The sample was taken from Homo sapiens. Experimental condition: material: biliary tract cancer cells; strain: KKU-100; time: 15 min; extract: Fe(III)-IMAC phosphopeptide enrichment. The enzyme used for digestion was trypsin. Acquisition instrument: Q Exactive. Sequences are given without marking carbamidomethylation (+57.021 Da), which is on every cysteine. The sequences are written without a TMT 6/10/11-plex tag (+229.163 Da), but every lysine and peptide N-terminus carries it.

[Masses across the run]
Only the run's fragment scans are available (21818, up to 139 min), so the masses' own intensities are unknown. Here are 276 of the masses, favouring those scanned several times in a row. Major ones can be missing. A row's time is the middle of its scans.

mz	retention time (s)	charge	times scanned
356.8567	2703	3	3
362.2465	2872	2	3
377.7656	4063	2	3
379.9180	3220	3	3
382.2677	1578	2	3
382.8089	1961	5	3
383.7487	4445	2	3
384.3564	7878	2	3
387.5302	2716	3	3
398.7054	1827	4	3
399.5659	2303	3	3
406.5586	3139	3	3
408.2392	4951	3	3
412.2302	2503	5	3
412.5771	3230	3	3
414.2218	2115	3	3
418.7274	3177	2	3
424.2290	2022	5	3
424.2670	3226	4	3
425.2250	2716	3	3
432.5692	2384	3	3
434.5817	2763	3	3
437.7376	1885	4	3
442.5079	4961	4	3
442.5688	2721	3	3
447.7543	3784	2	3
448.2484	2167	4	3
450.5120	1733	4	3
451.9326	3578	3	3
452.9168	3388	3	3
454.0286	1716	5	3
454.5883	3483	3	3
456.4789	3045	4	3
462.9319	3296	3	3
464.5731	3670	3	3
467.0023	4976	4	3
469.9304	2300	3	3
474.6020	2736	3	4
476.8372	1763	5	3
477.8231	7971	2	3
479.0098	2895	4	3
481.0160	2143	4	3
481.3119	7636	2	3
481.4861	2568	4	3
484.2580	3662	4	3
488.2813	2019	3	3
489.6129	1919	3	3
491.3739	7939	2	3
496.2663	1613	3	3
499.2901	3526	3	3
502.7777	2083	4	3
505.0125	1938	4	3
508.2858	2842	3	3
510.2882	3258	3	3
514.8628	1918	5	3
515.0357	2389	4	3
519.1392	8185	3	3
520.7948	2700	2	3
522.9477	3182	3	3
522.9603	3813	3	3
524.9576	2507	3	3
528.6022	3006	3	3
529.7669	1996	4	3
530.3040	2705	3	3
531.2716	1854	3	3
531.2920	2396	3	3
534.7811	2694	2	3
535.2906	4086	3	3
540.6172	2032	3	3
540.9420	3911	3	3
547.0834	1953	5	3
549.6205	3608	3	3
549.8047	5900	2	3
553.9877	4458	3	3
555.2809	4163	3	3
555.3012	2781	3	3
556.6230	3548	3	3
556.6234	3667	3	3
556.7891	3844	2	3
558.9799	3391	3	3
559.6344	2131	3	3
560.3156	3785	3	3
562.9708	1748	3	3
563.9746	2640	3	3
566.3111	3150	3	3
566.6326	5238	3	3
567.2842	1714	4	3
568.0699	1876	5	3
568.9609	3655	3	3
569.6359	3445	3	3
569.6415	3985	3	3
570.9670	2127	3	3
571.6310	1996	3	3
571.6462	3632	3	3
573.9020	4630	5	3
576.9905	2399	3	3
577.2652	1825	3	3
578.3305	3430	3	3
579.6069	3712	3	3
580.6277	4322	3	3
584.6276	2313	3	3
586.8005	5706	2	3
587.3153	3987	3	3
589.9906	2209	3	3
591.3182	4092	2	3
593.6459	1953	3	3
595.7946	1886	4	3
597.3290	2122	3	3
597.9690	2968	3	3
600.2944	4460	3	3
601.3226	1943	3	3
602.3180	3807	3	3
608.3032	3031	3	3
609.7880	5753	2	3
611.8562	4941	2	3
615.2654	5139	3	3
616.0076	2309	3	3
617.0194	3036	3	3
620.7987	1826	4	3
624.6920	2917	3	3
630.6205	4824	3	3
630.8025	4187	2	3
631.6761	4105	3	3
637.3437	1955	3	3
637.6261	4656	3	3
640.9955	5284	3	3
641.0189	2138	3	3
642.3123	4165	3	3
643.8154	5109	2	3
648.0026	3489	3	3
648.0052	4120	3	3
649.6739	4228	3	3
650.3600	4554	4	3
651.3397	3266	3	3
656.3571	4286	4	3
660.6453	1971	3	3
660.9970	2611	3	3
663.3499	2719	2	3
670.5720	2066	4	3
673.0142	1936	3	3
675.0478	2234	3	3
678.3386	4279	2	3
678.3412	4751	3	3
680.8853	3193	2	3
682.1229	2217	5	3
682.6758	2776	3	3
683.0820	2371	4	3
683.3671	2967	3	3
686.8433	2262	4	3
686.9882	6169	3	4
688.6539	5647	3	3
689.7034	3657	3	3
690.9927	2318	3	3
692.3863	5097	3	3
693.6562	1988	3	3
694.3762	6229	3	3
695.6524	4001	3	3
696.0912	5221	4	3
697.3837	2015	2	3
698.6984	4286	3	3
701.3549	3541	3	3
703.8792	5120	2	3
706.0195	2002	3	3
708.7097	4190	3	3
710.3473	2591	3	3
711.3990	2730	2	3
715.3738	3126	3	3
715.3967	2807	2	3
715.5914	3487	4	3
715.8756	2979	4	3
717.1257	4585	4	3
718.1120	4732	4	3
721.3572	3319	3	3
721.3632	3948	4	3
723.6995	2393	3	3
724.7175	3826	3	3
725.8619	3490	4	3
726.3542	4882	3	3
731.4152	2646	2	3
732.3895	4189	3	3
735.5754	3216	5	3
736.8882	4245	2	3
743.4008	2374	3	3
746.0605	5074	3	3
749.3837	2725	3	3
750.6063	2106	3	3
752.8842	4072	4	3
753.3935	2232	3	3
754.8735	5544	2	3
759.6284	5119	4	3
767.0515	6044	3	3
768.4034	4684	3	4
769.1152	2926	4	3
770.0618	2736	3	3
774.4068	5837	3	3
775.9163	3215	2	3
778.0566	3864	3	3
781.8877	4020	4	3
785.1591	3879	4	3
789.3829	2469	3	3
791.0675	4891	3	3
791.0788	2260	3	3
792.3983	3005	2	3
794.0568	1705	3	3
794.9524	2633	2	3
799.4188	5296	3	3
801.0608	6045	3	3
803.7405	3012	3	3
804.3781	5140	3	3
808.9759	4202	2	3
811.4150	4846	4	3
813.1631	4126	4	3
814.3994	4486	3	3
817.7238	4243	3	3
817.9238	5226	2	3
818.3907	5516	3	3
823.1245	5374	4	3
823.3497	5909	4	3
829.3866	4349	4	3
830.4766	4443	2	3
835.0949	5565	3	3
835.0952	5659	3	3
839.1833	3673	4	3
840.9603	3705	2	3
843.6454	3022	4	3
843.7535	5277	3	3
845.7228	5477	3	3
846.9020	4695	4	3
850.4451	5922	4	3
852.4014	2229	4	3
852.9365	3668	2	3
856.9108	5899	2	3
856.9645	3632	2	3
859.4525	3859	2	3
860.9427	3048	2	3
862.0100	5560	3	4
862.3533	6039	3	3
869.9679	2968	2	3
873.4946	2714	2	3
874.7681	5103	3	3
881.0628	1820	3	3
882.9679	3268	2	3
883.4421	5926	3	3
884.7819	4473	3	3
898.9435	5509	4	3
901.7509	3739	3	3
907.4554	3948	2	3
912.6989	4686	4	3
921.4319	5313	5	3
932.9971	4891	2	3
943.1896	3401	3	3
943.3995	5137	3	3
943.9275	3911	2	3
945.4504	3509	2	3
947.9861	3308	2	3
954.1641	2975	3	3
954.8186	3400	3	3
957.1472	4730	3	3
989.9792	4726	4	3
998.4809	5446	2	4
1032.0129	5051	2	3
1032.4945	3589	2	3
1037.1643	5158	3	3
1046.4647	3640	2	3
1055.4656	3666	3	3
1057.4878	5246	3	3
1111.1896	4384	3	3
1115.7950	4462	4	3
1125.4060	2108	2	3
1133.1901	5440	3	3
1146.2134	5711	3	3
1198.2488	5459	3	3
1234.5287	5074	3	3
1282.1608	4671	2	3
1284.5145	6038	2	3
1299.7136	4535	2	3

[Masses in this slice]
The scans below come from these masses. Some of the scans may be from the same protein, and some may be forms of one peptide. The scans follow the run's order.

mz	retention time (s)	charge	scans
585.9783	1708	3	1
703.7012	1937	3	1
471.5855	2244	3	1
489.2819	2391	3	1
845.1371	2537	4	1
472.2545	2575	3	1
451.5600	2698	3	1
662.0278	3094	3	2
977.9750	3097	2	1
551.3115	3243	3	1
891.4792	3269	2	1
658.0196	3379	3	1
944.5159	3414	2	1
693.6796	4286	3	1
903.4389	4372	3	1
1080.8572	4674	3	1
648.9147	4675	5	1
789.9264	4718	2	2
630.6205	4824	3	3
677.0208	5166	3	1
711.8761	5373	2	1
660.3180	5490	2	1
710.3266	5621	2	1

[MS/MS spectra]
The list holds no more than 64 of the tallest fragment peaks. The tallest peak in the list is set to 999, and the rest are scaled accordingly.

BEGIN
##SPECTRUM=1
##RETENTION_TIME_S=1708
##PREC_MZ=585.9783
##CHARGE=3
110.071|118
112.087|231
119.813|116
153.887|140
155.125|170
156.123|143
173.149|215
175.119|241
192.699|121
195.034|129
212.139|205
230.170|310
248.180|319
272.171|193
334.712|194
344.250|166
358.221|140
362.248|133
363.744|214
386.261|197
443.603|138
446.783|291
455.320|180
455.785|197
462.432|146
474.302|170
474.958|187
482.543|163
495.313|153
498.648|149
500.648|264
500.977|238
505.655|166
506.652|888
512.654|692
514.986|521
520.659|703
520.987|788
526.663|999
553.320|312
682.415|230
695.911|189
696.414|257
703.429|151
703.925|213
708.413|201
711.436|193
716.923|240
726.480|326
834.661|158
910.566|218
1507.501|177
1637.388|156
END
Plausible peptides: unassigned

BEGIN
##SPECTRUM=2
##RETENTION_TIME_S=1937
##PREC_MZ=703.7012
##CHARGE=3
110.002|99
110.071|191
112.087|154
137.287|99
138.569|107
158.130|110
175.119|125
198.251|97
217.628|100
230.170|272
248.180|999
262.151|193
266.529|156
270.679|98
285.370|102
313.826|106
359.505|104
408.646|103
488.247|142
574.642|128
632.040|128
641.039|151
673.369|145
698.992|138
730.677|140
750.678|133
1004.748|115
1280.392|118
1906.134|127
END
Plausible peptides: unidentified

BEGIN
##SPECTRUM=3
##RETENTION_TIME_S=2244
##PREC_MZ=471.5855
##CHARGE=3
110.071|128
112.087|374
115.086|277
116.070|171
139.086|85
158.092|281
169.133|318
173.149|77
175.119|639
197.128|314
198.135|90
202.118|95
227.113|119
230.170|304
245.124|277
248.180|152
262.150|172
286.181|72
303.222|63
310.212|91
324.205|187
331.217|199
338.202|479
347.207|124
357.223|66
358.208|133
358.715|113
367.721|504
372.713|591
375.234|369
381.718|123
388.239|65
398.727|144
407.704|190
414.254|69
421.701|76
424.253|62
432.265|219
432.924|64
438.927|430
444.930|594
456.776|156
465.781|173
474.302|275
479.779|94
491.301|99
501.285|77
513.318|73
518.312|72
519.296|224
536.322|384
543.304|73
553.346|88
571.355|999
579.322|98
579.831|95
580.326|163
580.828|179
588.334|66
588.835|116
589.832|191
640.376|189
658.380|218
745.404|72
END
Plausible peptides:
1) TTSRS(ph)PVLSR (almost certain)
Source protein: Isoform 2 of Mitogen-activated protein kinase kinase kinase kinase 4 (MAP4K4, O95819-2) (or a close relative)
Fragment matches: 175.119: y1 | 262.150: y2 | 375.234: y3 | 474.302: y4 | 571.355: y5 | 286.181: y5++ | 331.217: b1 | 432.265: b2 | 519.296: b3 | 338.202: b4++ | 421.701: b5++ | 158.092: y1-NH3 | 245.124: y2-NH3 | 357.223: y3-H2O | 358.208: y3-NH3 | 553.346: y5-H2O | 640.376: y6-H3PO4 | 414.254: b2-H2O | 501.285: b3-H2O | 372.713: b5-H3PO4++ | 303.222: a1 | 491.301: a3 | 438.927: p-H3PO4+++ | 169.133: internal PV-CO | 197.128: internal PV | 310.212: internal PVL | 112.087: R-NH3 immonium | 230.170: cleaved tag

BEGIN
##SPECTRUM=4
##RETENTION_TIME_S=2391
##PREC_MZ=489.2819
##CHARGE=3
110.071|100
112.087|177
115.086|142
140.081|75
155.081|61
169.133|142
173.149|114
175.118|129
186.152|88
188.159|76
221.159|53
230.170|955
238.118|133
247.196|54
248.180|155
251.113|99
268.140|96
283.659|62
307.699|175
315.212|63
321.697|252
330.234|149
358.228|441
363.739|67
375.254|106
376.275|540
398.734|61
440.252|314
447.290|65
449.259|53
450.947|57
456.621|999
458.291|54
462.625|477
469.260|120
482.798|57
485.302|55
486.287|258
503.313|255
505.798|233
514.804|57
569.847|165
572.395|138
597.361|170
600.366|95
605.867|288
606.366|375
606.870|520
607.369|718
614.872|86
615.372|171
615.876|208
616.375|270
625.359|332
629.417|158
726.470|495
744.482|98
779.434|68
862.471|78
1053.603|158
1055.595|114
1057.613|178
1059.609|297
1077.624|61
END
Plausible peptides:
1) QQRPGT(ph)IK (almost certain)
Source protein: Ubiquitin-associated and SH3 domain-containing protein B (UBASH3B, Q8TF42)
Fragment matches: 376.275: y1 | 358.228: b1 | 486.287: b2 | 321.697: b3++ | 398.734: b5++ | 572.395: y3-H3PO4 | 629.417: y4-H3PO4 | 315.212: y4-H3PO4++ | 726.470: y5-H3PO4 | 363.739: y5-H3PO4++ | 469.260: b2-NH3 | 625.359: b3-NH3 | 779.434: b5-NH3 | 440.252: b6-H3PO4++ | 330.234: a1 | 458.291: a2 | 456.621: p-H3PO4+++ | 112.087: R-NH3 immonium | 230.170: cleaved tag

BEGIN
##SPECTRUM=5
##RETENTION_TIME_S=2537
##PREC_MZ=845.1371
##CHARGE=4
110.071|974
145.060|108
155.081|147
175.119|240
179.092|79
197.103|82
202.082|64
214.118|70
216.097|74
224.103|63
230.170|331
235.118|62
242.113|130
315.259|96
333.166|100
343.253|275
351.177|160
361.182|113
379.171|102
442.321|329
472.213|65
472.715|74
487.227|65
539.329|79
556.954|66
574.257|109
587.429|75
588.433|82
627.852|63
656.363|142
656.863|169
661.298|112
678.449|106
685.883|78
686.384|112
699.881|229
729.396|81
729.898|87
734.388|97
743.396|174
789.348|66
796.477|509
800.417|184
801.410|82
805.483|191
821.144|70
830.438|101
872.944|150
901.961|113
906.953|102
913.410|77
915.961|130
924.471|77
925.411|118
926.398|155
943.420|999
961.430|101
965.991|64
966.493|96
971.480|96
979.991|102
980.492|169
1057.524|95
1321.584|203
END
Plausible peptides:
1) LVPRPGSGSSSGSSNSGSQPGSHPGSQSGS(ph)GER (more likely than not)
2) LVPRPGSGSSSGSSNSGSQPGSHPGSQS(ph)GSGER (less likely)
Source protein: Isoform 2 of Mitogen-activated protein kinase kinase kinase kinase 4 (MAP4K4, O95819-2) (or a close relative)
Fragment matches (first sequence): 175.119: y1 | 361.182: y3 | 343.253: b1 | 442.321: b2 | 627.852: b11++ | 656.363: b12++ | 699.881: b13++ | 743.396: b14++ | 800.417: b15++ | 915.961: b18++ | 979.991: b19++ | 487.227: y5-H3PO4 | 574.257: y6-H3PO4 | 789.348: y8-H3PO4 | 943.420: y10-H3PO4 | 472.213: y10-H3PO4++ | 1321.584: y14-H3PO4 | 661.298: y14-H3PO4++ | 678.449: b4-NH3 | 734.388: b14-H2O++ | 906.953: b18-H2O++ | 971.480: b19-NH3++ | 315.259: a1 | 145.060: internal GS | 155.081: internal PG | 202.082: internal SN | 216.097: internal SQ | 224.103: internal PGS-H2O | 235.118: internal HP | 242.113: internal PGS | 379.171: internal PGSH | 110.071: H immonium | 230.170: cleaved tag | 472.715: y10-H3PO4++ isotope | 656.863: b12++ isotope | 980.492: b19++ isotope

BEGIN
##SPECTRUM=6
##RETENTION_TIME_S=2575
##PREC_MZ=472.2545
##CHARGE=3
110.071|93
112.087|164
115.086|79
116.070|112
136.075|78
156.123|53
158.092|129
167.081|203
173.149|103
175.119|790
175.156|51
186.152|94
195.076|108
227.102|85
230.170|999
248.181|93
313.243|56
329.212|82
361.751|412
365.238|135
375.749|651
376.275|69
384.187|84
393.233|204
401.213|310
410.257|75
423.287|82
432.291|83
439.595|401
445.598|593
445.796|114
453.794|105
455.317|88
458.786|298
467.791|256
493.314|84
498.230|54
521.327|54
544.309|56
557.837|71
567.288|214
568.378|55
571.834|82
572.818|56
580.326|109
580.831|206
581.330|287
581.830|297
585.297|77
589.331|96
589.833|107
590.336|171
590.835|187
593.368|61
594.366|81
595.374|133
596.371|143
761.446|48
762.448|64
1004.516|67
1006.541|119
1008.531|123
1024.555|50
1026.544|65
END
Plausible peptides:
1) YKPS(ph)PER (almost certain)
Source protein: Signal-induced proliferation-associated 1-like protein 3 (SIPA1L3, O60292) (or a close relative)
Fragment matches: 175.119: y1 | 401.213: y3 | 393.233: b1 | 375.749: b2++ | 158.092: y1-NH3 | 384.187: y3-NH3 | 567.288: y5-H3PO4 | 1004.516: y6-H2O | 458.786: b4-H3PO4++ | 571.834: b6-H3PO4++ | 365.238: a1 | 439.595: p-H3PO4+++ | 112.087: R-NH3 immonium | 136.075: Y immonium | 230.170: cleaved tag

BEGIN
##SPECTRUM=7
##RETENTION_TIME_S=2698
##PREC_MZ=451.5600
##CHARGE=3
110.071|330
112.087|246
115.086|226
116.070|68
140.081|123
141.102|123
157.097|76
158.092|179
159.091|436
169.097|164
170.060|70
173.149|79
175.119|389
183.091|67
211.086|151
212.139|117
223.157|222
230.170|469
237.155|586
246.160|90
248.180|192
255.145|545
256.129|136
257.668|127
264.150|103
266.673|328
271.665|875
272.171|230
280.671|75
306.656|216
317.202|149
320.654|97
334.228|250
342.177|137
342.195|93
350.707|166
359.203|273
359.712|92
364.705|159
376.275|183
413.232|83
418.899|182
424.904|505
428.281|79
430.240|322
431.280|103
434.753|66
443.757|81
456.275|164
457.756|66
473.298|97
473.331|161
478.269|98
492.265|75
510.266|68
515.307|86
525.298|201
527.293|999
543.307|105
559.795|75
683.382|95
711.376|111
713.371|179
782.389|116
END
Plausible peptides:
1) SRS(ph)WPASPR (almost certain)
Source protein: Prostate tumor-overexpressed gene 1 protein (PTOV1, Q86YD1)
Fragment matches: 175.119: y1 | 272.171: y2 | 359.203: y3 | 430.240: y4 | 527.293: y5 | 264.150: y5++ | 713.371: y6 | 317.202: b1 | 473.298: b2 | 237.155: b2++ | 320.654: b3++ | 158.092: y1-NH3 | 255.145: y2-NH3 | 342.177: y3-NH3 | 510.266: y5-NH3 | 782.389: y7-H3PO4 | 456.275: b2-NH3 | 271.665: b3-H3PO4++ | 364.705: b4-H3PO4++ | 413.232: b5-H3PO4++ | 492.265: b7-H3PO4++ | 418.899: p-H3PO4+++ | 141.102: internal PA-CO | 169.097: internal PA | 256.129: internal PAS | 112.087: R-NH3 immonium | 159.091: W immonium | 230.170: cleaved tag

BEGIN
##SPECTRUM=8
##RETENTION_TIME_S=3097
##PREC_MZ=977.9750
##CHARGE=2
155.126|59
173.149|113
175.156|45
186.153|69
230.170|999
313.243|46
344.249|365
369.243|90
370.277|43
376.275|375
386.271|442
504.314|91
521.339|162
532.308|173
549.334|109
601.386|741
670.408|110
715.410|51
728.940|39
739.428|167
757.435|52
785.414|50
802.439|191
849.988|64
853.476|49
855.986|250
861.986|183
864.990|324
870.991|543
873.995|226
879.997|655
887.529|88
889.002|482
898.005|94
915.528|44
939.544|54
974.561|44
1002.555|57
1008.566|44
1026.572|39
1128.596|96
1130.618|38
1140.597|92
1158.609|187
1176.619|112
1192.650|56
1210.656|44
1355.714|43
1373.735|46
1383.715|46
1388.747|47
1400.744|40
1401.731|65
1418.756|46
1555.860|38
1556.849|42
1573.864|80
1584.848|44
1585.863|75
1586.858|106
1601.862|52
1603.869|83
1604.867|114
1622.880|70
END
Plausible peptides:
1) RYPS(ph)SISSS(ph)PQK (less likely)
2) RYPSS(ph)ISSS(ph)PQK (less likely)
3) RYPSSIS(ph)SS(ph)PQK (less likely)
4) RYPS(ph)SISS(ph)SPQK (less likely)
Source protein: Ubiquitin-associated protein 2-like (UBAP2L, Q14157)
Fragment matches (first sequence): 376.275: y1 | 601.386: y3 | 386.271: b1 | 549.334: b2 | 670.408: y4-H3PO4 | 757.435: y5-H3PO4 | 532.308: b2-NH3 | 715.410: b4-H3PO4 | 802.439: b5-H3PO4 | 915.528: b6-H3PO4 | 1002.555: b7-H3PO4 | 521.339: a2 | 230.170: cleaved tag

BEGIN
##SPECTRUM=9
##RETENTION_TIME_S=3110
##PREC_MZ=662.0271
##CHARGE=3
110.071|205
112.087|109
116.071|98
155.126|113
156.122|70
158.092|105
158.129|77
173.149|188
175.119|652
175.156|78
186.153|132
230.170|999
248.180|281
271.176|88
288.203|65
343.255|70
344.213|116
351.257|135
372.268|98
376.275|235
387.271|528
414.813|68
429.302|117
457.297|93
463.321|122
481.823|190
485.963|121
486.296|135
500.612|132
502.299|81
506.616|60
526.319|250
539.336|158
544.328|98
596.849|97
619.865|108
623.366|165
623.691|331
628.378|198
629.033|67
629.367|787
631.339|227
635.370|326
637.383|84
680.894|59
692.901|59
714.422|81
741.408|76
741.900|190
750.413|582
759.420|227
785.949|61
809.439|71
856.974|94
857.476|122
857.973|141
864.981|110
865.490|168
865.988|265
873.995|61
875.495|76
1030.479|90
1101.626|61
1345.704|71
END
Plausible peptides:
1) KRLS(ph)QSDEDVIR (highly likely)
2) KRLSQS(ph)DEDVIR (less likely)
Source protein: WD repeat-containing protein 26 (WDR26, Q9H7D7)
Fragment matches (first sequence): 175.119: y1 | 288.203: y2 | 387.271: y3 | 502.299: y4 | 631.339: y5 | 372.268: b2++ | 158.092: y1-NH3 | 271.176: y2-NH3 | 1030.479: y9-H3PO4 | 463.321: b4-H3PO4++ | 628.378: b7-H3PO4++ | 692.901: b8-H3PO4++ | 750.413: b9-H3PO4++ | 629.367: p-H3PO4+++ | 112.087: R-NH3 immonium | 230.170: cleaved tag

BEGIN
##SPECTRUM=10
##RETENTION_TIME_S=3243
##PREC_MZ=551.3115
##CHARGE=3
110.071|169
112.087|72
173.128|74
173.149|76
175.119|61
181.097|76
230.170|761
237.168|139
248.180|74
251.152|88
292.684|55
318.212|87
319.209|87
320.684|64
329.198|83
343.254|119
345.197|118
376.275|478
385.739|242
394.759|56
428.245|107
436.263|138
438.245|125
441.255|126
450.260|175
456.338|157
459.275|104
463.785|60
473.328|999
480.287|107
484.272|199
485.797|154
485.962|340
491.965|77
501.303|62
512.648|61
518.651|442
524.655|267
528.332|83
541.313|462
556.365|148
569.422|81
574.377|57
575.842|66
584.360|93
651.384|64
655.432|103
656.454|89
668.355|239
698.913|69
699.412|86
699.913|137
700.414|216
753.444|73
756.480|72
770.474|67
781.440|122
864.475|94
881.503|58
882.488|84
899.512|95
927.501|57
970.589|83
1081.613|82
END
Plausible peptides:
1) DRPSLTVT(ph)PK (almost certain)
Source protein: Serine/threonine-protein kinase haspin (HASPIN, Q8TF76)
Fragment matches: 376.275: y1 | 473.328: y2 | 237.168: y2++ | 484.272: y6++ | 345.197: b1 | 501.303: b2 | 251.152: b2++ | 899.512: b6 | 450.260: b6++ | 556.365: y3-H3PO4 | 655.432: y4-H3PO4 | 756.480: y5-H3PO4 | 668.355: b4-NH3 | 781.440: b5-NH3 | 881.503: b6-H2O | 882.488: b6-NH3 | 441.255: b6-H2O++ | 1081.613: b8-H3PO4 | 541.313: b8-H3PO4++ | 518.651: p-H3PO4+++ | 112.087: R-NH3 immonium | 230.170: cleaved tag

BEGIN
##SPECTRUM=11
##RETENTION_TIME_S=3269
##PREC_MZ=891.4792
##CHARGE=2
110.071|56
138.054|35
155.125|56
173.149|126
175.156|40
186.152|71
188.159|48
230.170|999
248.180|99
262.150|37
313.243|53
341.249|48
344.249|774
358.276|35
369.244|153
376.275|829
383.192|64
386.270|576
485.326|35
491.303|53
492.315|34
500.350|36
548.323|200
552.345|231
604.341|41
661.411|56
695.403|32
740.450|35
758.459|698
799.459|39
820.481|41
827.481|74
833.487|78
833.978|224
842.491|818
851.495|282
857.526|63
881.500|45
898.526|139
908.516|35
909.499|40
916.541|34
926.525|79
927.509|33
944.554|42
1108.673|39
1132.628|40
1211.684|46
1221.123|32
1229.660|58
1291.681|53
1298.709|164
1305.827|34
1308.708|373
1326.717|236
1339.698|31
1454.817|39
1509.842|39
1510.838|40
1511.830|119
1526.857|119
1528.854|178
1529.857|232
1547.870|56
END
Plausible peptides:
1) RPS(ph)STSVPLGDK (highly likely)
2) RPSST(ph)SVPLGDK (less likely)
Source protein: Nuclear distribution protein nudE homolog 1 (NDE1, Q9NXR1)
Fragment matches (first sequence): 376.275: y1 | 491.303: y2 | 548.323: y3 | 661.411: y4 | 758.459: y5 | 857.526: y6 | 944.554: y7 | 1132.628: y9 | 386.270: b1 | 740.450: y5-H2O | 1298.709: y11-H3PO4 | 552.345: b3-H3PO4 | 926.525: b7-H3PO4 | 1308.708: b11-H3PO4 | 358.276: a1 | 842.491: p-H3PO4++ | 383.192: internal PLGD | 230.170: cleaved tag

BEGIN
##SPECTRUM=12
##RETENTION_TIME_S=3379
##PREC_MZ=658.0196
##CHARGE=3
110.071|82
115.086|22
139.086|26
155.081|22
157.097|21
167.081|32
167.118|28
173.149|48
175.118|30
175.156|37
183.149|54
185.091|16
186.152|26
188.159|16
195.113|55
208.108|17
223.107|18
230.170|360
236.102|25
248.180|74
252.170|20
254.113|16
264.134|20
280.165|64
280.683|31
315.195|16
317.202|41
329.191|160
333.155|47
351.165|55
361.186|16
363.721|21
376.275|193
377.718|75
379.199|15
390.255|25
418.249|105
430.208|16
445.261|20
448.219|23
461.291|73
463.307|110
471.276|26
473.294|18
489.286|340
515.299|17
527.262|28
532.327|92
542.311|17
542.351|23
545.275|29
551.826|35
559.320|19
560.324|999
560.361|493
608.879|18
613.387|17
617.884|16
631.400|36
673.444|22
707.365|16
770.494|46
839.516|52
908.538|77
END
Plausible peptides:
1) STAAPPPPSS(ph)PLPSK (highly likely)
2) STAAPPPPS(ph)SPLPSK (less likely)
Source protein: Ubiquitin-associated protein 2-like (UBAP2L, Q14157)
Fragment matches (first sequence): 376.275: y1 | 463.307: y2 | 560.361: y3 | 280.683: y3++ | 673.444: y4 | 770.494: y5 | 317.202: b1 | 418.249: b2 | 489.286: b3 | 560.324: b4 | 542.351: y3-H2O | 839.516: y6-H3PO4 | 471.276: b3-H2O | 542.311: b4-H2O | 390.255: a2 | 461.291: a3 | 532.327: a4 | 157.097: internal PS-CO | 167.081: internal PS-H2O | 167.118: internal PP-CO | 185.091: internal PS | 195.113: internal PP | 379.199: internal PPPS | 230.170: cleaved tag

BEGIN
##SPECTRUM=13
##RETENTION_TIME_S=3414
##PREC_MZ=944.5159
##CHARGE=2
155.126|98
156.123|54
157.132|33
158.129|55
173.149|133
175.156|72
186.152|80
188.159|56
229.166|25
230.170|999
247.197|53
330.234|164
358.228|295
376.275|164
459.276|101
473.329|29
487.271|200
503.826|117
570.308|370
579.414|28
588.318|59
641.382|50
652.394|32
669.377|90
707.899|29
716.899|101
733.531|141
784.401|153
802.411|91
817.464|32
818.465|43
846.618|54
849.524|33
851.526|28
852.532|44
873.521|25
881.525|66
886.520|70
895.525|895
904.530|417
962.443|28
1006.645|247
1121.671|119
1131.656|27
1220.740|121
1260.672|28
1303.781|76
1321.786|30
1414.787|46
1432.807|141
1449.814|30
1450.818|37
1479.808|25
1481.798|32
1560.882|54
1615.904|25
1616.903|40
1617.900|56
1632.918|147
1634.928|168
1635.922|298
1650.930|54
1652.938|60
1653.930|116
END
Plausible peptides:
1) QET(ph)VDCLKK (almost certain)
Source protein: Calcium/calmodulin-dependent protein kinase type II subunit delta (CAMK2D, Q13557) (or a close relative)
Fragment matches: 376.275: y1 | 733.531: y2 | 846.618: y3 | 1006.645: y4 | 503.826: y4++ | 1121.671: y5 | 1220.740: y6 | 358.228: b1 | 487.271: b2 | 1303.781: y7-H3PO4 | 652.394: y7-H3PO4++ | 1432.807: y8-H3PO4 | 570.308: b3-H3PO4 | 669.377: b4-H3PO4 | 784.401: b5-H3PO4 | 330.234: a1 | 459.276: a2 | 895.525: p-H3PO4++ | 230.170: cleaved tag

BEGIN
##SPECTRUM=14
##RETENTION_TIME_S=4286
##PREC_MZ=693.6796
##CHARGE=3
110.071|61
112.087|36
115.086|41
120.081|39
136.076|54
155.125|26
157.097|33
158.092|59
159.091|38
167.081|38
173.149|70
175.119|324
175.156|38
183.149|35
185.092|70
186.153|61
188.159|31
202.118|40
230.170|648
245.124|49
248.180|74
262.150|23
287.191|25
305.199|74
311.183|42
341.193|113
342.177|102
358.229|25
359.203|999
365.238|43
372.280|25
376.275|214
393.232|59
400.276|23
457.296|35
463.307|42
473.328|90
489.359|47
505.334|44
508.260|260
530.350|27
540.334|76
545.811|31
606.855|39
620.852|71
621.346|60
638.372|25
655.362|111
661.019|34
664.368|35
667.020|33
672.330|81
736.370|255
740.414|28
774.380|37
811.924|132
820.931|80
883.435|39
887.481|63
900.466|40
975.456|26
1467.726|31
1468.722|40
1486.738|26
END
Plausible peptides:
1) YDLDFKS(ph)PTDPSR (highly likely)
2) YDLDFKSPT(ph)DPSR (less likely)
Source protein: Gamma-enolase (ENO2, P09104)
Fragment matches (first sequence): 175.119: y1 | 262.150: y2 | 359.203: y3 | 672.330: y6 | 393.232: b1 | 508.260: b2 | 621.346: b3 | 736.370: b4 | 883.435: b5 | 620.852: b6++ | 158.092: y1-NH3 | 245.124: y2-NH3 | 341.193: y3-H2O | 342.177: y3-NH3 | 655.362: b7-H3PO4++ | 1486.738: b8-H2O | 811.924: b10-H3PO4++ | 365.238: a1 | 661.019: p-H3PO4+++ | 157.097: internal PS-CO | 167.081: internal PS-H2O | 185.092: internal PS | 505.334: internal FK | 112.087: R-NH3 immonium | 120.081: F immonium | 136.076: Y immonium | 230.170: cleaved tag

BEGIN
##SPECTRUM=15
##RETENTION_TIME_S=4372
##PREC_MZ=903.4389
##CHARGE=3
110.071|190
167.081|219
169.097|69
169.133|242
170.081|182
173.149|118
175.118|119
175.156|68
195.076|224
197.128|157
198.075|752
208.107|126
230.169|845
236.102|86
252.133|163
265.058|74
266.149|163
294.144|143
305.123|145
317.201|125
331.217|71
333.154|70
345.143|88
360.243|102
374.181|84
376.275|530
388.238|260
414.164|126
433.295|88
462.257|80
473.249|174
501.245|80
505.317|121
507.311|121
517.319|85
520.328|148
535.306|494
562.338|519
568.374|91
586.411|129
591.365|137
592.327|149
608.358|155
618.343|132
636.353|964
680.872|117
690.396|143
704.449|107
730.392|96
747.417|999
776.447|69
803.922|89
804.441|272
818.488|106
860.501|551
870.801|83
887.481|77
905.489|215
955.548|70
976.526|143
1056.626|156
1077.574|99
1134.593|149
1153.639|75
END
Plausible peptides:
1) SAFTPATATGSS(ph)PS(ph)PVLGQGEK (more likely than not)
2) SAFTPATATGS(ph)SPS(ph)PVLGQGEK (less likely)
3) SAFTPATATGS(ph)S(ph)PSPVLGQGEK (less likely)
Source protein: Intersectin-1 (ITSN1, Q15811)
Fragment matches (first sequence): 376.275: y1 | 505.317: y2 | 562.338: y3 | 690.396: y4 | 747.417: y5 | 860.501: y6 | 1056.626: y8 | 317.201: b1 | 388.238: b2 | 535.306: b3 | 636.353: b4 | 804.441: b6 | 905.489: b7 | 976.526: b8 | 1077.574: b9 | 1134.593: b10 | 730.392: y5-NH3 | 618.343: b4-H2O | 887.481: b7-H2O | 360.243: a2 | 507.311: a3 | 608.358: a4 | 776.447: a6 | 169.097: internal PA | 169.133: internal PV-CO | 197.128: internal PV | 265.058: internal S(ph)P | 230.169: cleaved tag

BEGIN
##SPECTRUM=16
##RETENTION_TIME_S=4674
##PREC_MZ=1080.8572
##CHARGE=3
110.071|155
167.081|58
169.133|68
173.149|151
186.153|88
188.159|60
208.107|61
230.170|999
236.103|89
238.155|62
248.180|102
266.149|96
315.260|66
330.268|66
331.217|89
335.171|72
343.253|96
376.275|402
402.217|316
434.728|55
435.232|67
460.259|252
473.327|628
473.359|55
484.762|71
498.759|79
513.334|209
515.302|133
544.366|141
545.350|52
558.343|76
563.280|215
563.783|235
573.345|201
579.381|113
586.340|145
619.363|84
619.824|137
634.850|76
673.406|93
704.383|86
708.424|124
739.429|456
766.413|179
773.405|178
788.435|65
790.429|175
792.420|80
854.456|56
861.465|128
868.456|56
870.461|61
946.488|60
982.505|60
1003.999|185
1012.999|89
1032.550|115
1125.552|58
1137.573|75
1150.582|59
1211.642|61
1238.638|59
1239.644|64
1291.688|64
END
Plausible peptides:
1) GDLAFGAPGPRPPS(ph)PFDDPADDPEHK (highly likely)
Source protein: Mediator of RNA polymerase II transcription subunit 12 (MED12, Q93074)
Fragment matches: 376.275: y1 | 513.334: y2 | 739.429: y4 | 854.456: y5 | 1137.573: y8 | 402.217: b2 | 515.302: b3 | 586.340: b4 | 790.429: b6 | 861.465: b7 | 634.850: b11++ | 766.413: b14-H3PO4++ | 558.343: a4 | 110.071: H immonium | 230.170: cleaved tag

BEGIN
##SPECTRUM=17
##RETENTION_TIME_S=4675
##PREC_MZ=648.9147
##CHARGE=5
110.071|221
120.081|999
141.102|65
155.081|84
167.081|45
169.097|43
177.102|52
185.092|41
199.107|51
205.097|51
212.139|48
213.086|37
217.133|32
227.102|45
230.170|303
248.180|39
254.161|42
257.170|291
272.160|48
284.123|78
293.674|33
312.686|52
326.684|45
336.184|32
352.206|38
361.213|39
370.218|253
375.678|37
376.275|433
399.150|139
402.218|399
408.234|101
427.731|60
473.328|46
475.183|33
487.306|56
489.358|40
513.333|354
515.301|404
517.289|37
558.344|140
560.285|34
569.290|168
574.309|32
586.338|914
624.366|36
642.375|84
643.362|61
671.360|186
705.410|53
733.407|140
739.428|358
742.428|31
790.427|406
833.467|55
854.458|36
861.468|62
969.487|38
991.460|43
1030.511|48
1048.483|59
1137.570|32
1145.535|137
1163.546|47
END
The same neutral mass as scan 16, at another charge and at about the same time. Recurring here: that scan's b4, b6, b7, y1, y2, y4, y5 and y8.
Plausible peptides:
1) GDLAFGAPGPRPPS(ph)PFDDPADDPEHK (almost certain)
Source protein: Mediator of RNA polymerase II transcription subunit 12 (MED12, Q93074)
Fragment matches: 376.275: y1 | 513.333: y2 | 257.170: y2++ | 642.375: y3 | 739.428: y4 | 370.218: y4++ | 854.458: y5 | 427.731: y5++ | 969.487: y6 | 1137.570: y8 | 569.290: y8++ | 402.218: b2 | 515.301: b3 | 586.338: b4 | 733.407: b5 | 790.427: b6 | 861.468: b7 | 624.366: y3-H2O | 312.686: y3-H2O++ | 361.213: y4-H2O++ | 560.285: y8-H2O++ | 487.306: a3 | 558.344: a4 | 705.410: a5 | 833.467: a7 | 141.102: internal AP-CO | 155.081: internal PG | 169.097: internal AP | 177.102: internal FG-CO | 185.092: internal DP-CO | 199.107: internal PE-CO | 205.097: internal FG | 213.086: internal DP | 227.102: internal PE | 254.161: internal PR | 284.123: internal DPA | 399.150: internal DDPA | 408.234: internal PGPR | 475.183: internal PFDD | 110.071: H immonium | 120.081: F immonium | 230.170: cleaved tag

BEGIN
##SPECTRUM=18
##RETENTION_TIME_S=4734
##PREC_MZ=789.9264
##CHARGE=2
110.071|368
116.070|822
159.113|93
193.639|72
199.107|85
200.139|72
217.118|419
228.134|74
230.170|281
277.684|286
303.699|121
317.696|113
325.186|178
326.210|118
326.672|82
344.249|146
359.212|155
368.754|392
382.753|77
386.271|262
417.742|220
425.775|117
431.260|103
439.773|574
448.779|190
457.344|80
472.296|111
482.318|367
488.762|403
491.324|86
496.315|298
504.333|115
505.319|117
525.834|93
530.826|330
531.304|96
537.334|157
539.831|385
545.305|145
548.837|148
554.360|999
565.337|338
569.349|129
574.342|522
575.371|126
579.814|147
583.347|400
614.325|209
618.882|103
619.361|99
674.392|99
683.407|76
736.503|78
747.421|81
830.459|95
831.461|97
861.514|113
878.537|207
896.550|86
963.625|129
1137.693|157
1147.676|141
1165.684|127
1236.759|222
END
Plausible peptides:
1) RVS(ph)PLNLSSVTP (almost certain)
Source protein: Cell division cycle protein 23 homolog (CDC23, Q9UJX2)
Fragment matches: 116.070: y1 | 217.118: y2 | 830.459: y8 | 386.271: b1 | 488.762: b6++ | 545.305: b7++ | 199.107: y2-H2O | 554.360: b3-H3PO4 | 878.537: b6-H3PO4 | 439.773: b6-H3PO4++ | 496.315: b7-H3PO4++ | 539.831: b8-H3PO4++ | 579.814: b8-H2O++ | 1165.684: b9-H3PO4 | 583.347: b9-H3PO4++ | 683.407: b11-H3PO4++ | 457.344: a2 | 200.139: internal LN-CO | 228.134: internal LN | 325.186: internal PLN | 230.170: cleaved tag | 831.461: y8 isotope

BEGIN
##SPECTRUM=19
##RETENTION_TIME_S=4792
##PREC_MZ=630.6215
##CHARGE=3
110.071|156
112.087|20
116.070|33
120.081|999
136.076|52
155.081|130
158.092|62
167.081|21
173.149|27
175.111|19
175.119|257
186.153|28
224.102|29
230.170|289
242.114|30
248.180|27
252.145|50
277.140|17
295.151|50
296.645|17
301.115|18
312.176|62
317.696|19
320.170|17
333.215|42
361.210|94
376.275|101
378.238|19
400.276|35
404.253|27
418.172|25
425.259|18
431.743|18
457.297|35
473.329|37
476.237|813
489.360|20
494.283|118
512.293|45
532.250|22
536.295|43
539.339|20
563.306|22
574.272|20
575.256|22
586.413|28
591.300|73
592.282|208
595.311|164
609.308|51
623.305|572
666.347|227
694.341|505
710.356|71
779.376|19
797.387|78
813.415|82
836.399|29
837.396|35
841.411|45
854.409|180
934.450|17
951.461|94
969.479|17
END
Plausible peptides: none found

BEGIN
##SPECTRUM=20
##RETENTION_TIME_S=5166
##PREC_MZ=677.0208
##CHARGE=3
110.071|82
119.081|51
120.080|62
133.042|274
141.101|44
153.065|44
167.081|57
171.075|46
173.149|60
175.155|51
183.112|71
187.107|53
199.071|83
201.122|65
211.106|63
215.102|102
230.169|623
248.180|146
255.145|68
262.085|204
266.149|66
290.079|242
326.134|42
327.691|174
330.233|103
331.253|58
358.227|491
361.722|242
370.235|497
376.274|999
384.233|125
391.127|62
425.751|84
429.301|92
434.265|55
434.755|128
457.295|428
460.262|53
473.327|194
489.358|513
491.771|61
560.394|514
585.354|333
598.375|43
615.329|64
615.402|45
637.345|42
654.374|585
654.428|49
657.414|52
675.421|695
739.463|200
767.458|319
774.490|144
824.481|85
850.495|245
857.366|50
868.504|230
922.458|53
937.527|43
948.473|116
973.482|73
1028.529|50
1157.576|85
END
Plausible peptides:
1) QVQS(ph)LTCEVDALK (almost certain)
Source protein: Vimentin (VIM, P08670)
Fragment matches: 376.274: y1 | 489.358: y2 | 560.394: y3 | 675.421: y4 | 774.490: y5 | 358.227: b1 | 457.295: b2 | 585.354: b3 | 657.414: y4-H2O | 654.374: b4-H3PO4 | 767.458: b5-H3PO4 | 868.504: b6-H3PO4 | 948.473: b6-H2O | 1028.529: b7-H3PO4 | 1157.576: b8-H3PO4 | 330.233: a1 | 429.301: a2 | 187.107: internal VD-CO | 215.102: internal VD | 262.085: internal TC | 290.079: internal CE | 391.127: internal TCE | 133.042: C(cam) immonium | 230.169: cleaved tag

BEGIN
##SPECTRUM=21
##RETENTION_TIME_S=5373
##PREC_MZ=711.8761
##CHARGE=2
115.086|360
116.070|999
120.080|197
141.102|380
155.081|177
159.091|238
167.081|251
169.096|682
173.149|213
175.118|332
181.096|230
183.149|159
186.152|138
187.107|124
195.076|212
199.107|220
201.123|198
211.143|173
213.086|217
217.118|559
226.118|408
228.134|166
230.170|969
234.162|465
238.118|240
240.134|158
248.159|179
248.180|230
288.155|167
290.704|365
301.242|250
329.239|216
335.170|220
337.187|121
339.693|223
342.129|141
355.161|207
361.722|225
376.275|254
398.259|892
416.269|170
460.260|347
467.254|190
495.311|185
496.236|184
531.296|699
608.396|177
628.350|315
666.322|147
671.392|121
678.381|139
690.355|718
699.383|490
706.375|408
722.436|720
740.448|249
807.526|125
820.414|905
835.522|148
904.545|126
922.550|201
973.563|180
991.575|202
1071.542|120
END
Plausible peptides:
1) VS(ph)PLNLSSVTP (almost certain)
Source protein: Cell division cycle protein 23 homolog (CDC23, Q9UJX2)
Fragment matches: 116.070: y1 | 217.118: y2 | 329.239: b1 | 496.236: b2 | 706.375: b4 | 820.414: b5 | 199.107: y2-H2O | 398.259: b2-H3PO4 | 495.311: b3-H3PO4 | 608.396: b4-H3PO4 | 722.436: b5-H3PO4 | 835.522: b6-H3PO4 | 922.550: b7-H3PO4 | 301.242: a1 | 678.381: a4 | 288.155: internal LSS | 230.170: cleaved tag

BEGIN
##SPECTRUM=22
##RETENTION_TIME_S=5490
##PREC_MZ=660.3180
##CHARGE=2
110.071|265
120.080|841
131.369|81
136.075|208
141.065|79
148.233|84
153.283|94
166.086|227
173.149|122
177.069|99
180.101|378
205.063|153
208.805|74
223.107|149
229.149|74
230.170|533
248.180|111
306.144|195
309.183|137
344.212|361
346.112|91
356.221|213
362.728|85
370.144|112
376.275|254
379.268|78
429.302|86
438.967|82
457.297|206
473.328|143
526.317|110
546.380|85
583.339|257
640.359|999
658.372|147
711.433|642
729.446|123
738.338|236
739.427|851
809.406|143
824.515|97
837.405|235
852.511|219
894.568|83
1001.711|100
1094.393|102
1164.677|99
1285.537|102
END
Plausible peptides:
1) NS(ph)DSGSSK (about even)
2) NSDS(ph)GSSK (less likely)
3) NSDSGSS(ph)K (less likely)
Source protein: Pumilio homolog 3 (PUM3, Q15397)
Fragment matches (first sequence): 376.275: y1 | 809.406: y6 | 344.212: b1 | 230.170: cleaved tag

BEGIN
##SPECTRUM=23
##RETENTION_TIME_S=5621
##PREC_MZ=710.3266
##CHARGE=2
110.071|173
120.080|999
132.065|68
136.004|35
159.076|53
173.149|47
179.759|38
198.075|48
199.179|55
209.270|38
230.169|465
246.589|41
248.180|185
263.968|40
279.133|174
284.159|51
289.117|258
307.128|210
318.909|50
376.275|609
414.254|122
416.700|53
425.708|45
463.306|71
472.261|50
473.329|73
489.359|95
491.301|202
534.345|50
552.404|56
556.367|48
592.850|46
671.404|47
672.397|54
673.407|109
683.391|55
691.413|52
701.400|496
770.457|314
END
Plausible peptides: not identified

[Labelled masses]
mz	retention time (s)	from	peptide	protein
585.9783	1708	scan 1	unknown	-
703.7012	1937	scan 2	unknown	-
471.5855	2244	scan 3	TTSRS(ph)PVLSR	MAP4K4 (or a close relative)
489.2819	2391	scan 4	QQRPGT(ph)IK	UBASH3B
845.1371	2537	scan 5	LVPRPGSGSSSGSSNSGSQPGSHPGSQSGS(ph)GER (site uncertain)	MAP4K4 (or a close relative)
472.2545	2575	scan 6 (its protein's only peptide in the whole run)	YKPS(ph)PER	SIPA1L3 (or a close relative) (rests on one peptide)
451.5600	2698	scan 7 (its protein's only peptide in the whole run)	SRS(ph)WPASPR	PTOV1 (rests on one peptide)
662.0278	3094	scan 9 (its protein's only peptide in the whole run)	KRLS(ph)QSDEDVIR (site uncertain)	WDR26 (rests on one peptide)
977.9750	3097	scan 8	RYPS(ph)SISSS(ph)PQK (site uncertain)	UBAP2L
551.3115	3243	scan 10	DRPSLTVT(ph)PK	HASPIN
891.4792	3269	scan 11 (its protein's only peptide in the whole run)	RPS(ph)STSVPLGDK (site uncertain)	NDE1 (rests on one peptide)
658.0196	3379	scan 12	STAAPPPPSS(ph)PLPSK (site uncertain)	UBAP2L
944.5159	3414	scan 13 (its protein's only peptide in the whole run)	QET(ph)VDCLKK	CAMK2D (or a close relative) (rests on one peptide)
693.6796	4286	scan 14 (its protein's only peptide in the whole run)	YDLDFKS(ph)PTDPSR (site uncertain)	ENO2 (rests on one peptide)
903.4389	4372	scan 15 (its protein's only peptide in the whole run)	SAFTPATATGSS(ph)PS(ph)PVLGQGEK (site uncertain)	ITSN1 (rests on one peptide)
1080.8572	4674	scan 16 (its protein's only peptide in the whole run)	GDLAFGAPGPRPPS(ph)PFDDPADDPEHK	MED12 (rests on one peptide)
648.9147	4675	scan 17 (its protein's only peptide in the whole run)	GDLAFGAPGPRPPS(ph)PFDDPADDPEHK	MED12 (rests on one peptide)
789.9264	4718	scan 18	RVS(ph)PLNLSSVTP	CDC23
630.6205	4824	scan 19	unknown	-
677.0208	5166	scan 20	QVQS(ph)LTCEVDALK	VIM
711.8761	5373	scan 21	VS(ph)PLNLSSVTP	CDC23
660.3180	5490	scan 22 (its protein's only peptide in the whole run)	NS(ph)DSGSSK (site uncertain)	PUM3 (rests on one peptide)
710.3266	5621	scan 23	unknown	-

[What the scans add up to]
- Scans 3 and 5: 2 peptides of Isoform 2 of Mitogen-activated protein kinase kinase kinase kinase 4 (MAP4K4, O95819-2). These scans cover residues 596-605 and 641-673 of its 1212 residues. Each could also come from a close relative.
- Scans 8 and 12: 2 peptides of Ubiquitin-associated protein 2-like (UBAP2L, Q14157). These scans cover residues 445-459 and 601-612 of its 1087 residues.
- Scans 18 and 21: 2 peptides of Cell division cycle protein 23 homolog (CDC23, Q9UJX2). These scans cover residues 586-597 of its 597 residues.